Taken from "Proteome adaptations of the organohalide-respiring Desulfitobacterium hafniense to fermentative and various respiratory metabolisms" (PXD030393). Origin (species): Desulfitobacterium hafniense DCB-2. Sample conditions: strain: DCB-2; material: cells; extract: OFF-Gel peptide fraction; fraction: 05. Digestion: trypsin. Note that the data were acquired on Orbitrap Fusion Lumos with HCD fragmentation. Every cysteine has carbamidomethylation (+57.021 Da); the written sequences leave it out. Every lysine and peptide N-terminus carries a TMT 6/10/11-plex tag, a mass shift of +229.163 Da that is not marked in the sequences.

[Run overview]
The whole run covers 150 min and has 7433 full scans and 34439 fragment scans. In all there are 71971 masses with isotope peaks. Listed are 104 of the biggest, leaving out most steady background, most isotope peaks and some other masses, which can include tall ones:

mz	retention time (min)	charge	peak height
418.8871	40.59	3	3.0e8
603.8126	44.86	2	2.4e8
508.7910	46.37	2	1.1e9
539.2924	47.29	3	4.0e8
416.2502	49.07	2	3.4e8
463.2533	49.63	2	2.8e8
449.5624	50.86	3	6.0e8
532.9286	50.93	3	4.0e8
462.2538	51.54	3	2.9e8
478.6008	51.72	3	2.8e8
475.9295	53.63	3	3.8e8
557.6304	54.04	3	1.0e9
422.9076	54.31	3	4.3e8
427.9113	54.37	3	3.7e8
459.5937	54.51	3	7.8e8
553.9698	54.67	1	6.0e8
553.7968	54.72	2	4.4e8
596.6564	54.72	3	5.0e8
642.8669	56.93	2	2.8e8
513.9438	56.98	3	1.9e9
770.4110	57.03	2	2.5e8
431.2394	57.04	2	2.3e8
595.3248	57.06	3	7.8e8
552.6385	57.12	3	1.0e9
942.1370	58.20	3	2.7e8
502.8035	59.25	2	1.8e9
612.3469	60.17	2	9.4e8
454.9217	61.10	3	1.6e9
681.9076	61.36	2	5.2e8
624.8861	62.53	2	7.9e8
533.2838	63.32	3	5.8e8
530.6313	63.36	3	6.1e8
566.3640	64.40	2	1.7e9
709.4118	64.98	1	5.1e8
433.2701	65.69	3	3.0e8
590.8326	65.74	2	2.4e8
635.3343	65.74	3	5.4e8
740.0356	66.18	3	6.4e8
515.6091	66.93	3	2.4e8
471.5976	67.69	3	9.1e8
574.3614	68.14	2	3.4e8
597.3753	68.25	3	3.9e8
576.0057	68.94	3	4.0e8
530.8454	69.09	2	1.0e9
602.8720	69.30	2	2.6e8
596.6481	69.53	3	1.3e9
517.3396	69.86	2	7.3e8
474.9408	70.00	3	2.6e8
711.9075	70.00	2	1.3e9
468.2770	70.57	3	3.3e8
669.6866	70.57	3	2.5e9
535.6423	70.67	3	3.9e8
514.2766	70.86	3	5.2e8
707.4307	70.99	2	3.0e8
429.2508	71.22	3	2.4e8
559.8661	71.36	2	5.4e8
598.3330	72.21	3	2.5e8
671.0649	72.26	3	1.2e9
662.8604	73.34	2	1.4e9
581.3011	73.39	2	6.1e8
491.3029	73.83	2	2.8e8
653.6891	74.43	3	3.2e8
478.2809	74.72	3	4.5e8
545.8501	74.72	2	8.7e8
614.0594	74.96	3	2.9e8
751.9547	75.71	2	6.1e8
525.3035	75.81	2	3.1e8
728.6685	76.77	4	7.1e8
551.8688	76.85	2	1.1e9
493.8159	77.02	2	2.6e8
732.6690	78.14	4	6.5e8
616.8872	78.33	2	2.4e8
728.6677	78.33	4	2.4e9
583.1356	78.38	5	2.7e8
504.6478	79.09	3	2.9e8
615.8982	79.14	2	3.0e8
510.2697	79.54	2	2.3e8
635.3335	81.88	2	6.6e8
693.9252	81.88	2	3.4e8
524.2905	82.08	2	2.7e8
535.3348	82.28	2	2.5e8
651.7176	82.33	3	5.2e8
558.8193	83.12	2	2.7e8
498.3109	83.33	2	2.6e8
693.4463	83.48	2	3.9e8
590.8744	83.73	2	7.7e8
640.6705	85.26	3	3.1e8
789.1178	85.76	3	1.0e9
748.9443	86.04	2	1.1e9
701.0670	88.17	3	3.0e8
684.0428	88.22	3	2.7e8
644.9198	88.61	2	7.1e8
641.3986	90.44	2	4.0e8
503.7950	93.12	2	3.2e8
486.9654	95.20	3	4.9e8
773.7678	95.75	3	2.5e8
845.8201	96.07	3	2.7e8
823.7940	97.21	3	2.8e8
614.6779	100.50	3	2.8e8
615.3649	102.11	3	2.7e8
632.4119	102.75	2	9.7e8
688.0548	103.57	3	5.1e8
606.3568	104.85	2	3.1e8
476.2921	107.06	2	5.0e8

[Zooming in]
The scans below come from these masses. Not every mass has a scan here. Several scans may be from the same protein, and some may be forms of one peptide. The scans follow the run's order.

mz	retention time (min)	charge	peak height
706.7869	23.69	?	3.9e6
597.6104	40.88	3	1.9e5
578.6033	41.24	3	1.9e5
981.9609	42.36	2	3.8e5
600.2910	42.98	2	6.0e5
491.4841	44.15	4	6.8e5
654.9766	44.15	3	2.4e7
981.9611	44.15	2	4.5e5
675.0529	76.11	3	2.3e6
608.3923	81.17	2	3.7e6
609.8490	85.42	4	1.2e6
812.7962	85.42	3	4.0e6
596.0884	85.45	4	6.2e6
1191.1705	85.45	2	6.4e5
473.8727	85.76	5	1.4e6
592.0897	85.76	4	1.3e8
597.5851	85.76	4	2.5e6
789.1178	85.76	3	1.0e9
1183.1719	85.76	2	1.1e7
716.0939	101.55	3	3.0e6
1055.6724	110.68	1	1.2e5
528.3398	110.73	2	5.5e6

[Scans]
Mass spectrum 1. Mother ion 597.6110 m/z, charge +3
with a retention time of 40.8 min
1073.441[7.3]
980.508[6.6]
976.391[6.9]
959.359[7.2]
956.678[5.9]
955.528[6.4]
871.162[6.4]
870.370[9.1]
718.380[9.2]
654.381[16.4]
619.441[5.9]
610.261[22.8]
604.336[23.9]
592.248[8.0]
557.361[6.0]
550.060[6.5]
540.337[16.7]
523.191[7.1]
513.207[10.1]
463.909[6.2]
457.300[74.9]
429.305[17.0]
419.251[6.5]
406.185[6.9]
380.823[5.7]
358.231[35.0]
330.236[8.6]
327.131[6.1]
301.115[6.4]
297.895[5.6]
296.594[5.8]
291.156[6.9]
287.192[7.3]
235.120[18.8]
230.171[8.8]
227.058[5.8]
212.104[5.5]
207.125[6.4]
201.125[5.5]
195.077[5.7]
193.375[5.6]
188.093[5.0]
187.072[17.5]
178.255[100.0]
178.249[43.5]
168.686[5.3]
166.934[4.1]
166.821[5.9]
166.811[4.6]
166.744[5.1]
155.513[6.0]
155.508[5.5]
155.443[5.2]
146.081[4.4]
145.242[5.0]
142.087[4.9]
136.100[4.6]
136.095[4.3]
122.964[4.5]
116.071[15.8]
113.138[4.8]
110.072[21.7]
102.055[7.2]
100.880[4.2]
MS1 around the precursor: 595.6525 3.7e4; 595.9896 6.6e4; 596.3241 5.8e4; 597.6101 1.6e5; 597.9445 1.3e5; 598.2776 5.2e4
Fragment matches: [(102.06, "immonium E"), (110.07, "immonium H"), (187.07, "y2-H2O+"), (230.17, "cleaved tag"), (287.19, "b1+"), (301.12, "y4-H2O+"), (327.13, "internal PND"), (330.24, "a2+"), (358.23, "b2+"), (406.19, "internal PHGGG"), (429.31, "a3+"), (457.30, "b3+"), (513.21, "y6+"), (540.34, "b4-CH4SO+"), (592.25, "y7-H2O+"), (604.34, "b4+"), (610.26, "y7+"), (654.38, "b5-CH4SO+"), (718.38, "b5+"), (959.36, "y10-NH3+"), (976.39, "y10+"), (980.51, "b8-CH4SO+"), (1073.44, "y11+")]
Suggested sequence: GAVM[Oxidation]NPNDHPHGGGEG [0.99]
Protein: Large ribosomal subunit protein uL2 (rplB, B8G1W9)

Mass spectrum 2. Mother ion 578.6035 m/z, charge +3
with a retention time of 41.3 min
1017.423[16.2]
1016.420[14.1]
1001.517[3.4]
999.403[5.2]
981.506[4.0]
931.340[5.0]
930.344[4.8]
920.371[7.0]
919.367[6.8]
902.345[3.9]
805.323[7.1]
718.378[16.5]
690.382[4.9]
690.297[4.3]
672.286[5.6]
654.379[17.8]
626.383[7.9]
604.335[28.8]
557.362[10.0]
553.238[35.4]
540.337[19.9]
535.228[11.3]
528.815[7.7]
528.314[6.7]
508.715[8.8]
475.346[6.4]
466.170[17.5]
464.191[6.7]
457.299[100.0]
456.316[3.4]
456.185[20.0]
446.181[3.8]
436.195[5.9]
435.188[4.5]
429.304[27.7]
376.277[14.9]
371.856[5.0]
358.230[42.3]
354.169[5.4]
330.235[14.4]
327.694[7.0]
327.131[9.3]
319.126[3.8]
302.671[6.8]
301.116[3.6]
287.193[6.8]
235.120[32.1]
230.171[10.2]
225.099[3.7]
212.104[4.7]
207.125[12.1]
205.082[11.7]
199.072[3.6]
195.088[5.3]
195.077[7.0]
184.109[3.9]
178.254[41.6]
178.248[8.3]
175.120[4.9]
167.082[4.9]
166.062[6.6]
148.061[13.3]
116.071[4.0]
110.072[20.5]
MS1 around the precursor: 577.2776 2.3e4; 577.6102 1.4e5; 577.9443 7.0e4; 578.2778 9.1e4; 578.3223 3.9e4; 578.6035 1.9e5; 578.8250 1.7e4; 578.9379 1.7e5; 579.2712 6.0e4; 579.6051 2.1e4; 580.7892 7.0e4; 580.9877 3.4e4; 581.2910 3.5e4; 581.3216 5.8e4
Relative to scan 1, the neutral mass is about 57.02 Da lighter. Shared peaks include scan 1's b1+, b2+, b3+, b4+ and b5+. Moved by the same mass: scan 1's y6+ to 456.19 (y5+ here), y7+ to 553.24 (y6+ here), y10+ to 919.37 (y9+ here), y11+ to 1016.42 (y10+ here).
Fragment matches: [(110.07, "immonium H"), (148.06, "y1+"), (184.11, "internal NP-CO"), (195.09, "internal HG"), (205.08, "y2+"), (207.13, "internal HP-CO"), (212.10, "internal NP"), (230.17, "cleaved tag"), (235.12, "internal HP"), (287.19, "b1+"), (301.12, "y4-H2O+"), (319.13, "y4+"), (327.13, "internal PND"), (330.24, "a2+"), (358.23, "b2+"), (429.30, "a3+"), (456.19, "y5+"), (457.30, "b3+"), (464.19, "internal PNDH"), (508.72, "y10++"), (535.23, "y6-H2O+"), (540.34, "b4-CH4SO+"), (553.24, "y6+"), (604.34, "b4+"), (654.38, "b5-CH4SO+"), (672.29, "y7-H2O+"), (690.30, "y7+"), (690.38, "a5+"), (718.38, "b5+"), (805.32, "y8+"), (902.35, "y9-NH3+"), (919.37, "y9+"), (920.37, "y9+ isotope"), (999.40, "y10-NH3+"), (1016.42, "y10+"), (1017.42, "y10+ isotope")]
Suggested sequence: GAVM[Oxidation]NPNDHPHGGGE [0.99]
Protein: Large ribosomal subunit protein uL2 (rplB, B8G1W9)

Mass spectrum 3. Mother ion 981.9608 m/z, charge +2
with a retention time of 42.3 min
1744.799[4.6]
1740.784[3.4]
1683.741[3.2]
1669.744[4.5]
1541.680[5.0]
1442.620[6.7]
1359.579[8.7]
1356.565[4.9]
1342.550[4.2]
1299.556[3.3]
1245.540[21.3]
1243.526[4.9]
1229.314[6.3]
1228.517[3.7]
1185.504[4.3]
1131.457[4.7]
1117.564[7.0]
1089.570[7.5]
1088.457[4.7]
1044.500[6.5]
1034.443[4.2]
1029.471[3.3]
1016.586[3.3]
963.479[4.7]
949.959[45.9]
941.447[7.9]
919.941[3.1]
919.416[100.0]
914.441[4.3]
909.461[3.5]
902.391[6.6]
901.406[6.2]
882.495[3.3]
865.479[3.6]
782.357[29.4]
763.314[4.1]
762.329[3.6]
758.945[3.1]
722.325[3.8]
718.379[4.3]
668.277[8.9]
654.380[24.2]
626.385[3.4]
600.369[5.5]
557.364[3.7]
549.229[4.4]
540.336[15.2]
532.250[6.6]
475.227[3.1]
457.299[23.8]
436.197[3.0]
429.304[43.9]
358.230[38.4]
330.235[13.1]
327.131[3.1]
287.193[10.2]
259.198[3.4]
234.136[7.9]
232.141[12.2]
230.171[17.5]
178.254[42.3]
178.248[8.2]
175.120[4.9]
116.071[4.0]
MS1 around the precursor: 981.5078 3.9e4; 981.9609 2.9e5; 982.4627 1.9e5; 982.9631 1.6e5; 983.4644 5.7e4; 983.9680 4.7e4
Against scan 1, the neutral mass is about 172.10 Da heavier. Shared peaks include scan 1's b1+, b2+, b3+ and b5+. Shifted by that mass: that scan's y7+ to 782.36 (y8+ here), y11+ to 1245.54 (y12+ here).
Fragment matches: [(175.12, "y1+"), (230.17, "cleaved tag"), (232.14, "y2+"), (259.20, "a1+"), (287.19, "b1+"), (327.13, "internal PND"), (330.24, "a2+"), (358.23, "b2+"), (429.30, "a3+"), (457.30, "b3+"), (475.23, "y5+"), (532.25, "y6+"), (540.34, "b4-CH4SO+"), (654.38, "b5-CH4SO+"), (668.28, "y7-NH3+"), (718.38, "b5+"), (782.36, "y8+"), (865.48, "b7-CH4SO+"), (901.41, "y9-H2O+"), (902.39, "y9-NH3+"), (919.42, "y9+"), (949.96, "p-CH4SO++"), (1034.44, "y10+"), (1044.50, "b8+"), (1117.56, "b9-CH4SO+"), (1131.46, "y11-NH3+"), (1228.52, "y12-NH3+"), (1245.54, "y12+"), (1342.55, "y13-NH3+"), (1359.58, "y13+"), (1442.62, "y14-CH4SO+"), (1541.68, "y15-CH4SO+")]
Suggested sequence: GAVM[Oxidation]NPNDHPH[Oxidation]GGGEGR [0.55]; GAVM[Oxidation]NPNDHP[Oxidation]HGGGEGR [0.15]
These differ only in where the modification sits.
Protein: Large ribosomal subunit protein uL2 (rplB, B8G1W9), if the peptide is right

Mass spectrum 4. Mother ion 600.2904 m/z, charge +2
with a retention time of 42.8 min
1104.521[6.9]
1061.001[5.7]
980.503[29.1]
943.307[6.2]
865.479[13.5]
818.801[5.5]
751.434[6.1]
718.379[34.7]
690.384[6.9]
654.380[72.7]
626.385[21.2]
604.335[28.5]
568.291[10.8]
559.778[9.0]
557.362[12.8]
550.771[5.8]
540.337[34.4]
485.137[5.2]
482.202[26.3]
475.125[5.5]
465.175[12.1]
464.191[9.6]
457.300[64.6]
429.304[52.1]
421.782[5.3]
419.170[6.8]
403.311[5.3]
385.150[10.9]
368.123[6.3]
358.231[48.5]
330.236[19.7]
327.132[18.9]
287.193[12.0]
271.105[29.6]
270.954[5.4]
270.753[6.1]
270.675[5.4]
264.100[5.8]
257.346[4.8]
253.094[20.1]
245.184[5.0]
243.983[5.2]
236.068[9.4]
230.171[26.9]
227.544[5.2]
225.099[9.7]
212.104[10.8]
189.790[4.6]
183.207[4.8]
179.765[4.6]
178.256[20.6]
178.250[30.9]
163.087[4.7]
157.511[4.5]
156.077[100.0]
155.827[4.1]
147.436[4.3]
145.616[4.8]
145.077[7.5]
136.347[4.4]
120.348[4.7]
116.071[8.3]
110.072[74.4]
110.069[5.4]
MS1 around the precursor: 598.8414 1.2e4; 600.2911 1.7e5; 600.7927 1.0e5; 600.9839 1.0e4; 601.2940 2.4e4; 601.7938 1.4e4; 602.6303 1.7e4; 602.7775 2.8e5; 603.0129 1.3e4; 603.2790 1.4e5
Against scan 2, this peptide measures about 534.22 Da lighter. Shared peaks include scan 2's b1+, b2+, b3+, b4+ and b5+. Moved by the same mass: that scan's y7+ to 156.08 (y1+ here), y8+ to 271.11 (y2+ here), y9+ to 385.15 (y3+ here), y10+ to 482.20 (y4+ here).
Fragment matches: [(110.07, "immonium H"), (156.08, "y1+"), (212.10, "internal NP"), (230.17, "cleaved tag"), (253.09, "y2-H2O+"), (271.11, "y2+"), (287.19, "b1+"), (327.13, "internal PND"), (330.24, "a2+"), (358.23, "b2+"), (368.12, "y3-NH3+"), (385.15, "y3+"), (429.30, "a3+"), (457.30, "b3+"), (464.19, "y4-H2O+"), (465.18, "y4-NH3+"), (482.20, "y4+"), (540.34, "b4-CH4SO+"), (568.29, "p-CH4SO++"), (604.34, "b4+"), (654.38, "b5-CH4SO+"), (690.38, "a5+"), (718.38, "b5+"), (751.43, "b6-CH4SO+"), (865.48, "b7-CH4SO+"), (980.50, "b8-CH4SO+")]
Suggested sequence: GAVM[Oxidation]NPNDH [0.99]
Protein: Large ribosomal subunit protein uL2 (rplB, B8G1W9)

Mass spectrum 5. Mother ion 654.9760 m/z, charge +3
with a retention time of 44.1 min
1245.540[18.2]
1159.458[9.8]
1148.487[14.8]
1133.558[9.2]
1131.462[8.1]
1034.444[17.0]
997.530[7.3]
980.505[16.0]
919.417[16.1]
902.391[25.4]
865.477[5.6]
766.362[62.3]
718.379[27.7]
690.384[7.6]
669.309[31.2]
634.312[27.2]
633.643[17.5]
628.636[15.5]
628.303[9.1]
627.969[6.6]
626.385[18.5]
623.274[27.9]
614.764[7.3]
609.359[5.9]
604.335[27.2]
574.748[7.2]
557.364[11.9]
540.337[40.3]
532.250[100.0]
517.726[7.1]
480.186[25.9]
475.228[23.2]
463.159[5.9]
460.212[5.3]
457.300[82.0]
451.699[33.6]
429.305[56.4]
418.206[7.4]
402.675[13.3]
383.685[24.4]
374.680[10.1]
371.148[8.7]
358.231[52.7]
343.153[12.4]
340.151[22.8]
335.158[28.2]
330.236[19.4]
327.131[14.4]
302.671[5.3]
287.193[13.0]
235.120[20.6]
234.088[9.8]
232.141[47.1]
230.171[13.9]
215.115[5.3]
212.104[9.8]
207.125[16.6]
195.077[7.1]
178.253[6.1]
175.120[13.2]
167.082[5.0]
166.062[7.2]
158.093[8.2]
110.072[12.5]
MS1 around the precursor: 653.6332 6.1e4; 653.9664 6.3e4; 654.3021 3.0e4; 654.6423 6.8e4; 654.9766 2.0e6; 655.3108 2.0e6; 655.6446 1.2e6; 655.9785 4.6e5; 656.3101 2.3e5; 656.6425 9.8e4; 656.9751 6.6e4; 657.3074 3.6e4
Against scan 1, the neutral mass is about 172.10 Da heavier. Shared peaks include scan 1's b1+, b2+, b3+, b4+ and b5+. Moved by the same mass: that scan's y10+ to 1148.49 (y11+ here), y11+ to 1245.54 (y12+ here).
Fragment matches: [(110.07, "immonium H"), (158.09, "y1-NH3+"), (175.12, "y1+"), (207.13, "internal PH-CO"), (212.10, "internal NP"), (215.12, "y2-NH3+"), (230.17, "cleaved tag"), (232.14, "y2+"), (235.12, "internal PH"), (287.19, "b1+"), (327.13, "internal PND"), (330.24, "a2+"), (335.16, "y7++"), (358.23, "b2+"), (374.68, "y8-H2O++"), (383.69, "y8++"), (418.21, "y4+"), (429.31, "a3+"), (451.70, "y9-NH3++"), (457.30, "b3+"), (460.21, "y9++"), (475.23, "y5+"), (480.19, "internal PNDH[Oxidation]"), (517.73, "y10++"), (532.25, "y6+"), (540.34, "b4-CH4SO+"), (574.75, "y11++"), (604.34, "b4+"), (614.76, "y12-NH3++"), (623.27, "y12++"), (633.64, "p-CH4SO+++"), (669.31, "y7+"), (690.38, "a5+"), (718.38, "b5+"), (766.36, "y8+"), (865.48, "b7-CH4SO+"), (902.39, "y9-NH3+"), (919.42, "y9+"), (980.51, "b8-CH4SO+"), (1034.44, "y10+"), (1131.46, "y11-NH3+"), (1133.56, "b9-CH4SO+"), (1148.49, "y11+"), (1245.54, "y12+")]
Suggested sequence: GAVM[Oxidation]NPNDH[Oxidation]PHGGGEGR [0.90]
Protein: Large ribosomal subunit protein uL2 (rplB, B8G1W9)

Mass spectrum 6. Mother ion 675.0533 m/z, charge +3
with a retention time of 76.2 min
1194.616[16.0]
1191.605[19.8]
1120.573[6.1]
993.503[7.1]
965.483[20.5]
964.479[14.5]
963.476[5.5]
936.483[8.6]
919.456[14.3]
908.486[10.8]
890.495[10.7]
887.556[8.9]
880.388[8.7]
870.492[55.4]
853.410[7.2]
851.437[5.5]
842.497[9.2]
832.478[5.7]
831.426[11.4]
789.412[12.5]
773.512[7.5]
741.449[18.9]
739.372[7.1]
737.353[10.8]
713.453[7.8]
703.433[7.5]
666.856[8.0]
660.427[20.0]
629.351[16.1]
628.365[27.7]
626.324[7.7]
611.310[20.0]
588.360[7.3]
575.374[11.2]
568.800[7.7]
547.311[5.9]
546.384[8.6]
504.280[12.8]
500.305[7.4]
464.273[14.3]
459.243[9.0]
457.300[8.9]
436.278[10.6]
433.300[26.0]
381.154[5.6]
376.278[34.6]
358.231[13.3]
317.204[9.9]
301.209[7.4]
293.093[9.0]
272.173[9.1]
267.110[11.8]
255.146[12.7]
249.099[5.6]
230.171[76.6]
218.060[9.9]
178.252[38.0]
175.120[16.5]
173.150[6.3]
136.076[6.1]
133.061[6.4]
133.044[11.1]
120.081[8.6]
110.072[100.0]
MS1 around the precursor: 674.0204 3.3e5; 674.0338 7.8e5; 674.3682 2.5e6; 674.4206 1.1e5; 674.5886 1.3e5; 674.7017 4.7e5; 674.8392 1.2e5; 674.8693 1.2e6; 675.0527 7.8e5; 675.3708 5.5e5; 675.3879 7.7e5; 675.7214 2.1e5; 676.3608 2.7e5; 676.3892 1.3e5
Fragment matches: [(110.07, "immonium H"), (230.17, "cleaved tag"), (358.23, "b1+"), (376.28, "y1+"), (381.15, "internal HEN"), (433.30, "y2+"), (457.30, "b2+"), (504.28, "b7++"), (546.38, "y3+"), (568.80, "b8++"), (628.37, "b4+"), (660.43, "y4+"), (713.45, "a5+"), (741.45, "b5+"), (773.51, "y5+"), (842.50, "a6+"), (870.49, "b6+"), (887.56, "y6+")]
Suggested sequence: QVGNLEHENINIGK [0.99]
Protein: Large ribosomal subunit protein uL2 (rplB, B8G1W9)

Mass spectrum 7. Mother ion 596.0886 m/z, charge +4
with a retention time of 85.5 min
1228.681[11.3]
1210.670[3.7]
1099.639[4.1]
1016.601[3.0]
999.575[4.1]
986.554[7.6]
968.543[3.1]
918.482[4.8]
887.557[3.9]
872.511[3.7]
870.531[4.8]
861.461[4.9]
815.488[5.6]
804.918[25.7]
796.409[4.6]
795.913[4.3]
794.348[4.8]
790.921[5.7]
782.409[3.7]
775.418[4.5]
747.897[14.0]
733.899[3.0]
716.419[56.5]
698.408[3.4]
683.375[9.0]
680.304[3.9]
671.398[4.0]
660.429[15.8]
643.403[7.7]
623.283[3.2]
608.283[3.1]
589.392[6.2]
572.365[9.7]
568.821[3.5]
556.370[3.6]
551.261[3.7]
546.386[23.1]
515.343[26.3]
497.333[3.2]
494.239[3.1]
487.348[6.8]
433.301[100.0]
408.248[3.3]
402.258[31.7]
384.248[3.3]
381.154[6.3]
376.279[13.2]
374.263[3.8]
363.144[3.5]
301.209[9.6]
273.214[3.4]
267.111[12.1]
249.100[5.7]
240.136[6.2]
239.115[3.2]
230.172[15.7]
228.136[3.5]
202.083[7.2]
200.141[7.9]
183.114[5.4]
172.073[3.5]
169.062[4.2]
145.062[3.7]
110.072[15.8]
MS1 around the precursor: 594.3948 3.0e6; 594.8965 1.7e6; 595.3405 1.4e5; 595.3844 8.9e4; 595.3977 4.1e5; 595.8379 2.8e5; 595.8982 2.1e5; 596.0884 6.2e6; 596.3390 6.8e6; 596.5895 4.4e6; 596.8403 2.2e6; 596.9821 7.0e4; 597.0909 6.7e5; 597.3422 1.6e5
Fragment matches: -
Suggested sequence: none found

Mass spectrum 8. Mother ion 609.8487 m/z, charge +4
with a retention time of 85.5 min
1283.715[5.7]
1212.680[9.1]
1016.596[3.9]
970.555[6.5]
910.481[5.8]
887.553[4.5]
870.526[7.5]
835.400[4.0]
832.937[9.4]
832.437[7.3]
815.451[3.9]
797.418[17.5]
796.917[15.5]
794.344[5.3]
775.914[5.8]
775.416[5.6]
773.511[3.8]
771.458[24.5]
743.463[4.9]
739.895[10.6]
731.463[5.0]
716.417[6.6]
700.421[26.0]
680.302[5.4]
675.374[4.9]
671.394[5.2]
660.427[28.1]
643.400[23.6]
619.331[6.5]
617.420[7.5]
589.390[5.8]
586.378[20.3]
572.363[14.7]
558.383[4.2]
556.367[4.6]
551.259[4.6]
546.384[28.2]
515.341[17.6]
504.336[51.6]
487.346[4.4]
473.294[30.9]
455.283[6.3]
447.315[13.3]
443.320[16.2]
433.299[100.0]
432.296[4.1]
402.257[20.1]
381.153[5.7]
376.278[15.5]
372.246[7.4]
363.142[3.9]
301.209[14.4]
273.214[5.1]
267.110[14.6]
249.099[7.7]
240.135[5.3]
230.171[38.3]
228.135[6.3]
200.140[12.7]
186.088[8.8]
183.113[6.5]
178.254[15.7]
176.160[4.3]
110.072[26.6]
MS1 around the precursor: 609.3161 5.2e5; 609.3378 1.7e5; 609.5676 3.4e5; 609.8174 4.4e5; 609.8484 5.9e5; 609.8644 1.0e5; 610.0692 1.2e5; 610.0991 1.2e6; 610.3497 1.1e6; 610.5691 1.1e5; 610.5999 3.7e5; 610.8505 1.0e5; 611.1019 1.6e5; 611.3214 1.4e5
Fragment matches: [(110.07, "immonium H"), (230.17, "cleaved tag"), (273.21, "a1+"), (301.21, "b1+"), (363.14, "internal HEN-H2O"), (381.15, "internal HEN"), (402.26, "b2+"), (447.32, "y2+"), (487.35, "a3+"), (504.34, "y3+"), (515.34, "b3+"), (572.36, "b4+"), (617.42, "y4+"), (675.37, "b11++"), (700.42, "b5+"), (731.46, "y5+"), (739.90, "b12++"), (796.92, "b13++"), (797.42, "b13++ isotope"), (910.48, "b15++"), (970.56, "b8+"), (1212.68, "b10+")]
Suggested sequence: ATIGQVGNLEHENINIGKA [0.99]
Protein: Large ribosomal subunit protein uL2 (rplB, B8G1W9)

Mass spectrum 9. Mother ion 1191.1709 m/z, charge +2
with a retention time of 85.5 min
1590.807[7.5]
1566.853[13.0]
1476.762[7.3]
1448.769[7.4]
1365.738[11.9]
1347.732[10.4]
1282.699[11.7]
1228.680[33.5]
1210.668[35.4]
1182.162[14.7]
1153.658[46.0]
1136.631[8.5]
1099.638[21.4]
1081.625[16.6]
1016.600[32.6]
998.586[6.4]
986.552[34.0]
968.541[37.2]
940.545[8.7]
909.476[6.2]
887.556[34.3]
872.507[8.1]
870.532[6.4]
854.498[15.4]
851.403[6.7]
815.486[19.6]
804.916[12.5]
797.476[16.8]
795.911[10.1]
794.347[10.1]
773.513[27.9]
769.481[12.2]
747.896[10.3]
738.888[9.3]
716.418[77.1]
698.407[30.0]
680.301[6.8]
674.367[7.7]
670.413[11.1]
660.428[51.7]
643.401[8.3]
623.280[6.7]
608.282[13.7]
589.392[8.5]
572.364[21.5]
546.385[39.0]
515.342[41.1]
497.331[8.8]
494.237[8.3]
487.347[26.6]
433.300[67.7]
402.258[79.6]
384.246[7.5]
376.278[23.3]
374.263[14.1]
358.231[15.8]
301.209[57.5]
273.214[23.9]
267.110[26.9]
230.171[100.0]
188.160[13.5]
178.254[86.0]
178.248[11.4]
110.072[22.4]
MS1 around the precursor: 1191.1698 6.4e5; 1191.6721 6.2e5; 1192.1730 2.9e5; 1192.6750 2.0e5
Fragment matches: -
Suggested sequence: no confident match

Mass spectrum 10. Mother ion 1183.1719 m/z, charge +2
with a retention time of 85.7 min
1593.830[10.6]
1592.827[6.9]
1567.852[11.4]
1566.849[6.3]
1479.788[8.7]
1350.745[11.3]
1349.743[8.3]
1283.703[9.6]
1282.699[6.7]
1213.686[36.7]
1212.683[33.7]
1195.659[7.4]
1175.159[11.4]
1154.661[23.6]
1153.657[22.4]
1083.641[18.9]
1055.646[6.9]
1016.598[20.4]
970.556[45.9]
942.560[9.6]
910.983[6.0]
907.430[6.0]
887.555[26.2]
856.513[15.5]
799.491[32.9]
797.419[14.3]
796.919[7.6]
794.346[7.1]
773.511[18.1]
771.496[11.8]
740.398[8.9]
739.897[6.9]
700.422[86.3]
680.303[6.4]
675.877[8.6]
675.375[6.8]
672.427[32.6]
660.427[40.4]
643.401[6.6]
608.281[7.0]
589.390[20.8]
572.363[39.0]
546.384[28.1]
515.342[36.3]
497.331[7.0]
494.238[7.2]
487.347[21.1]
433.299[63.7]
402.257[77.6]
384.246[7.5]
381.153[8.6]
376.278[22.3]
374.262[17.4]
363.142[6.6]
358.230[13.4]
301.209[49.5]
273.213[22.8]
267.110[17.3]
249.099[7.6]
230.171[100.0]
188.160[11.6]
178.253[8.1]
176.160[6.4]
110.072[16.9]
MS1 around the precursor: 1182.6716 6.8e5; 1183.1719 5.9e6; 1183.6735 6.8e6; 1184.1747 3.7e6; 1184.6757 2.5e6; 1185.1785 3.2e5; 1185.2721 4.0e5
Against scan 8, the neutral mass is about 71.04 Da lighter. Shared peaks include that scan's b3+, b4+, b5+, b8+, b10+, b11++, b12++ and b13++. Shifted by that mass: that scan's y2+ to 376.28 (y1+ here), y3+ to 433.30 (y2+ here), y4+ to 546.38 (y3+ here), y5+ to 660.43 (y4+ here).
Fragment matches: [(110.07, "immonium H"), (230.17, "cleaved tag"), (249.10, "internal EH-H2O"), (267.11, "internal EH"), (273.21, "a1+"), (301.21, "b1+"), (363.14, "internal HEN-H2O"), (374.26, "a2+"), (376.28, "y1+"), (381.15, "internal HEN"), (384.25, "b2-H2O+"), (402.26, "b2+"), (433.30, "y2+"), (487.35, "a3+"), (494.24, "internal NLEH"), (497.33, "b3-H2O+"), (515.34, "b3+"), (546.38, "y3+"), (572.36, "b4+"), (643.40, "y4-NH3+"), (660.43, "y4+"), (672.43, "a5+"), (675.38, "b11++"), (675.88, "b11++ isotope"), (700.42, "b5+"), (739.90, "b12++"), (740.40, "b12++ isotope"), (771.50, "a6+"), (773.51, "y5+"), (796.92, "b13++"), (797.42, "b13++ isotope"), (799.49, "b6+"), (856.51, "b7+"), (887.56, "y6+"), (942.56, "a8+"), (970.56, "b8+"), (1016.60, "y7+"), (1055.65, "a9+"), (1083.64, "b9+"), (1153.66, "y8+"), (1154.66, "y8+ isotope"), (1195.66, "b10-NH3+"), (1212.68, "b10+"), (1213.69, "b10+ isotope"), (1282.70, "y9+"), (1283.70, "y9+ isotope"), (1349.74, "b11+"), (1350.75, "b11+ isotope"), (1566.85, "y12+"), (1567.85, "y12+ isotope"), (1592.83, "b13+"), (1593.83, "b13+ isotope")]
Suggested sequence: ATIGQVGNLEHENINIGK [0.99]
Protein: Large ribosomal subunit protein uL2 (rplB, B8G1W9)

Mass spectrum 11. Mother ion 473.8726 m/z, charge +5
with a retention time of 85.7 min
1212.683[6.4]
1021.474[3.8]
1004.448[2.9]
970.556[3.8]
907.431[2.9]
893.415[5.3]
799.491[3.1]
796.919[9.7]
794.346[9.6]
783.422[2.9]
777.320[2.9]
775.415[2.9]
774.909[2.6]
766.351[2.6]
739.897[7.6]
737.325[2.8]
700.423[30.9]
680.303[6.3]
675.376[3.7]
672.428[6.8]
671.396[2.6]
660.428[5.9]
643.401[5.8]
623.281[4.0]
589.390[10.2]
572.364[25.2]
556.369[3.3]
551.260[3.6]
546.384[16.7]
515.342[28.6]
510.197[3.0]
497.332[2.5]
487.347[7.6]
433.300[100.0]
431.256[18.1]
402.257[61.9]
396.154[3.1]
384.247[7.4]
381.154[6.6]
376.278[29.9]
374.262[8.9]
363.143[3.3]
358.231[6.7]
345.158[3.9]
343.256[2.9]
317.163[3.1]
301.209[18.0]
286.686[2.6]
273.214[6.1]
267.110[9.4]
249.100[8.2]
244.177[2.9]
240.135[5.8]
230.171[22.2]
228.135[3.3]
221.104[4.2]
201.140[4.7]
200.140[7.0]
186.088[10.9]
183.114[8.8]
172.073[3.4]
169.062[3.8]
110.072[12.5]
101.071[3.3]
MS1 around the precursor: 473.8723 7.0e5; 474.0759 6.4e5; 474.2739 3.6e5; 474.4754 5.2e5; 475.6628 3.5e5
Same neutral mass as scan 10, in a different charge state and at about the same time. Recurring here: scan 10's b10+, b11++, b12++, b13++, y1+, y2+, y3+ and y4+.
Fragment matches: [(101.07, "immonium Q"), (110.07, "immonium H"), (172.07, "internal GN"), (186.09, "internal GQ"), (200.14, "internal QV-CO"), (228.14, "internal QV"), (230.17, "cleaved tag"), (249.10, "internal EH-H2O"), (267.11, "internal EH"), (273.21, "a1+"), (301.21, "b1+"), (363.14, "internal HEN-H2O"), (374.26, "a2+"), (376.28, "y1+"), (381.15, "internal HEN"), (384.25, "b2-H2O+"), (396.15, "internal EHE"), (402.26, "b2+"), (433.30, "y2+"), (487.35, "a3+"), (497.33, "b3-H2O+"), (510.20, "internal EHEN"), (515.34, "b3+"), (546.38, "y3+"), (572.36, "b4+"), (643.40, "y4-NH3+"), (660.43, "y4+"), (672.43, "a5+"), (675.38, "b11++"), (700.42, "b5+"), (739.90, "b12++"), (775.42, "y12-NH3++"), (796.92, "b13++"), (799.49, "b6+"), (970.56, "b8+"), (1212.68, "b10+")]
Suggested sequence: ATIGQVGNLEHENINIGK [0.99]
Protein: Large ribosomal subunit protein uL2 (rplB, B8G1W9)

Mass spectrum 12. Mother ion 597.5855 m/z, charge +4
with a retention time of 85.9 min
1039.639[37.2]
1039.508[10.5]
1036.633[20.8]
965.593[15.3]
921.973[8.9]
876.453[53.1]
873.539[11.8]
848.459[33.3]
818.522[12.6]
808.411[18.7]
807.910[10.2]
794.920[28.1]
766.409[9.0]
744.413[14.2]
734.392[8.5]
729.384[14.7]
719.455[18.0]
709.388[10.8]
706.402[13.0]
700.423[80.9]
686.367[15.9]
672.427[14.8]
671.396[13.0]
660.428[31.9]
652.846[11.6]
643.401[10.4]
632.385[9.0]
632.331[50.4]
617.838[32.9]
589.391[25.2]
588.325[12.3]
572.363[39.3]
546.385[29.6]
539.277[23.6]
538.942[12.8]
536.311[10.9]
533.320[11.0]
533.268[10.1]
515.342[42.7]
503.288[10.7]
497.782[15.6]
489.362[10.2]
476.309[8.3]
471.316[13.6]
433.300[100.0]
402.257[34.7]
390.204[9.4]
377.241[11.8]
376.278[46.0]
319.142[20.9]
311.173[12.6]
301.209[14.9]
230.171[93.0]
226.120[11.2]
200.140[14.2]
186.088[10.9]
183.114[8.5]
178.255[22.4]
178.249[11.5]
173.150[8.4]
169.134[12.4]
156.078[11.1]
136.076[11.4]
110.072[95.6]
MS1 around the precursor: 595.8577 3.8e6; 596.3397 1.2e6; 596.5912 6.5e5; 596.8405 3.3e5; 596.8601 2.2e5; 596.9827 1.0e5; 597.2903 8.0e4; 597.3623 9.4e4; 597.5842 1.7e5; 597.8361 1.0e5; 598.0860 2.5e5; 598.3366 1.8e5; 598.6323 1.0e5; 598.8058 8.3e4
Against scan 10, the neutral mass is about 21.98 Da heavier. The peaks in common include scan 10's b2+, b3+, b4+, b5+, y1+, y2+, y3+ and y4+. Moved by the same mass, divided by the ion's charge: scan 10's b11++ to 686.37, b13++ to 807.91.
Fragment matches: [(110.07, "immonium H"), (186.09, "internal GQ"), (230.17, "cleaved tag"), (301.21, "b1+"), (376.28, "y1+"), (402.26, "b2+"), (433.30, "y2+"), (515.34, "b3+"), (546.39, "y3+"), (572.36, "b4+"), (643.40, "y4-NH3+"), (652.85, "y9++"), (660.43, "y4+"), (672.43, "a5+"), (686.37, "b11++"), (700.42, "b5+"), (709.39, "y10++"), (766.41, "y11++"), (794.92, "y12++"), (807.91, "b13++"), (808.41, "b13++ isotope")]
Suggested sequence: ATIGQVGNLEHENINIGK + a sodium ion in place of a proton (+21.982 Da) (site open) [0.90]
Protein: Large ribosomal subunit protein uL2 (rplB, B8G1W9)

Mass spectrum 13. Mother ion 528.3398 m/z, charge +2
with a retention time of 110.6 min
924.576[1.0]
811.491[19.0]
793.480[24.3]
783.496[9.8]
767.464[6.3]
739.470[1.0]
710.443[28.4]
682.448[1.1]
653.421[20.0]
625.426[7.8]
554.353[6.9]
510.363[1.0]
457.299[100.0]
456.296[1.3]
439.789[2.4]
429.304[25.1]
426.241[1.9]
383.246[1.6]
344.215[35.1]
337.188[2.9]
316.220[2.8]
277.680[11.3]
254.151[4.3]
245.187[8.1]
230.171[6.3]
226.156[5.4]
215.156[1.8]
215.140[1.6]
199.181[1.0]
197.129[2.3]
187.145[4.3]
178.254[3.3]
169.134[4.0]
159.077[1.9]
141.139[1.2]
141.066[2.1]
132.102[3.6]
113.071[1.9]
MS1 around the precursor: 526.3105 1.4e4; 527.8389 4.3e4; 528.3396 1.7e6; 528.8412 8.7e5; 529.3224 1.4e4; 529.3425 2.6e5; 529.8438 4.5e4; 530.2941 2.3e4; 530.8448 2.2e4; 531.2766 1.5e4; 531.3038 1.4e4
Fragment matches: [(132.10, "y1+"), (141.07, "internal GT-H2O"), (159.08, "internal GT"), (169.13, "internal PV-CO"), (187.15, "internal TL-CO"), (197.13, "internal PV"), (215.14, "internal TL"), (230.17, "cleaved tag"), (245.19, "y2+"), (254.15, "internal PVG"), (316.22, "a1+"), (344.22, "b1+"), (429.30, "a2+"), (457.30, "b2+"), (554.35, "b3+"), (625.43, "a4+"), (653.42, "b4+"), (682.45, "a5+"), (710.44, "b5+"), (783.50, "a6+"), (793.48, "b6-H2O+"), (811.49, "b6+"), (924.58, "b7+")]
Suggested sequence: NIPVGTLL [0.99]
Protein: Large ribosomal subunit protein uL2 (rplB, B8G1W9)

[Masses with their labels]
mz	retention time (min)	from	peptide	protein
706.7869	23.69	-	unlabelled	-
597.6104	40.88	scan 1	GAVM[Oxidation]NPNDHPHGGGEG	rplB
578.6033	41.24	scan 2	GAVM[Oxidation]NPNDHPHGGGE	rplB
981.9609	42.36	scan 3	GAVM[Oxidation]NPNDHPH[Oxidation]GGGEGR (uncertain)	rplB, if the peptide is right
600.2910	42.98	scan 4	GAVM[Oxidation]NPNDH	rplB
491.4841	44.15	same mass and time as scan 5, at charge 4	GAVM[Oxidation]NPNDH[Oxidation]PHGGGEGR	rplB
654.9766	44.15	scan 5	GAVM[Oxidation]NPNDH[Oxidation]PHGGGEGR	rplB
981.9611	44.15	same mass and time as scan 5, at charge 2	GAVM[Oxidation]NPNDH[Oxidation]PHGGGEGR	rplB
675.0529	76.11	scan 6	QVGNLEHENINIGK	rplB
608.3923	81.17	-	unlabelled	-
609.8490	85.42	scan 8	ATIGQVGNLEHENINIGKA	rplB
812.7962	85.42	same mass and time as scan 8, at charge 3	ATIGQVGNLEHENINIGKA	rplB
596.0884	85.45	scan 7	unlabelled	-
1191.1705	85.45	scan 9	unlabelled	-
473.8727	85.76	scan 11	ATIGQVGNLEHENINIGK	rplB
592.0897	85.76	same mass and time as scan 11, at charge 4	ATIGQVGNLEHENINIGK	rplB
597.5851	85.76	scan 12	ATIGQVGNLEHENINIGK, carrying a sodium ion in place of a proton (+21.982 Da) at an undetermined site	rplB
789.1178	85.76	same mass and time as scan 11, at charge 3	ATIGQVGNLEHENINIGK	rplB
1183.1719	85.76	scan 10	ATIGQVGNLEHENINIGK	rplB
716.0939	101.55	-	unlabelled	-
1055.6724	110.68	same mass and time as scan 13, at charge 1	NIPVGTLL	rplB
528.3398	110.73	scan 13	NIPVGTLL	rplB

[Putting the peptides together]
- Scans 1, 2, 4, 5, 6, 8, 10, 11, 12 and 13: 8 peptides of Large ribosomal subunit protein uL2 (rplB, B8G1W9). These scans cover residues 134-141, 190-208 and 222-238 of its 276 residues. Scan 3 may belong here too.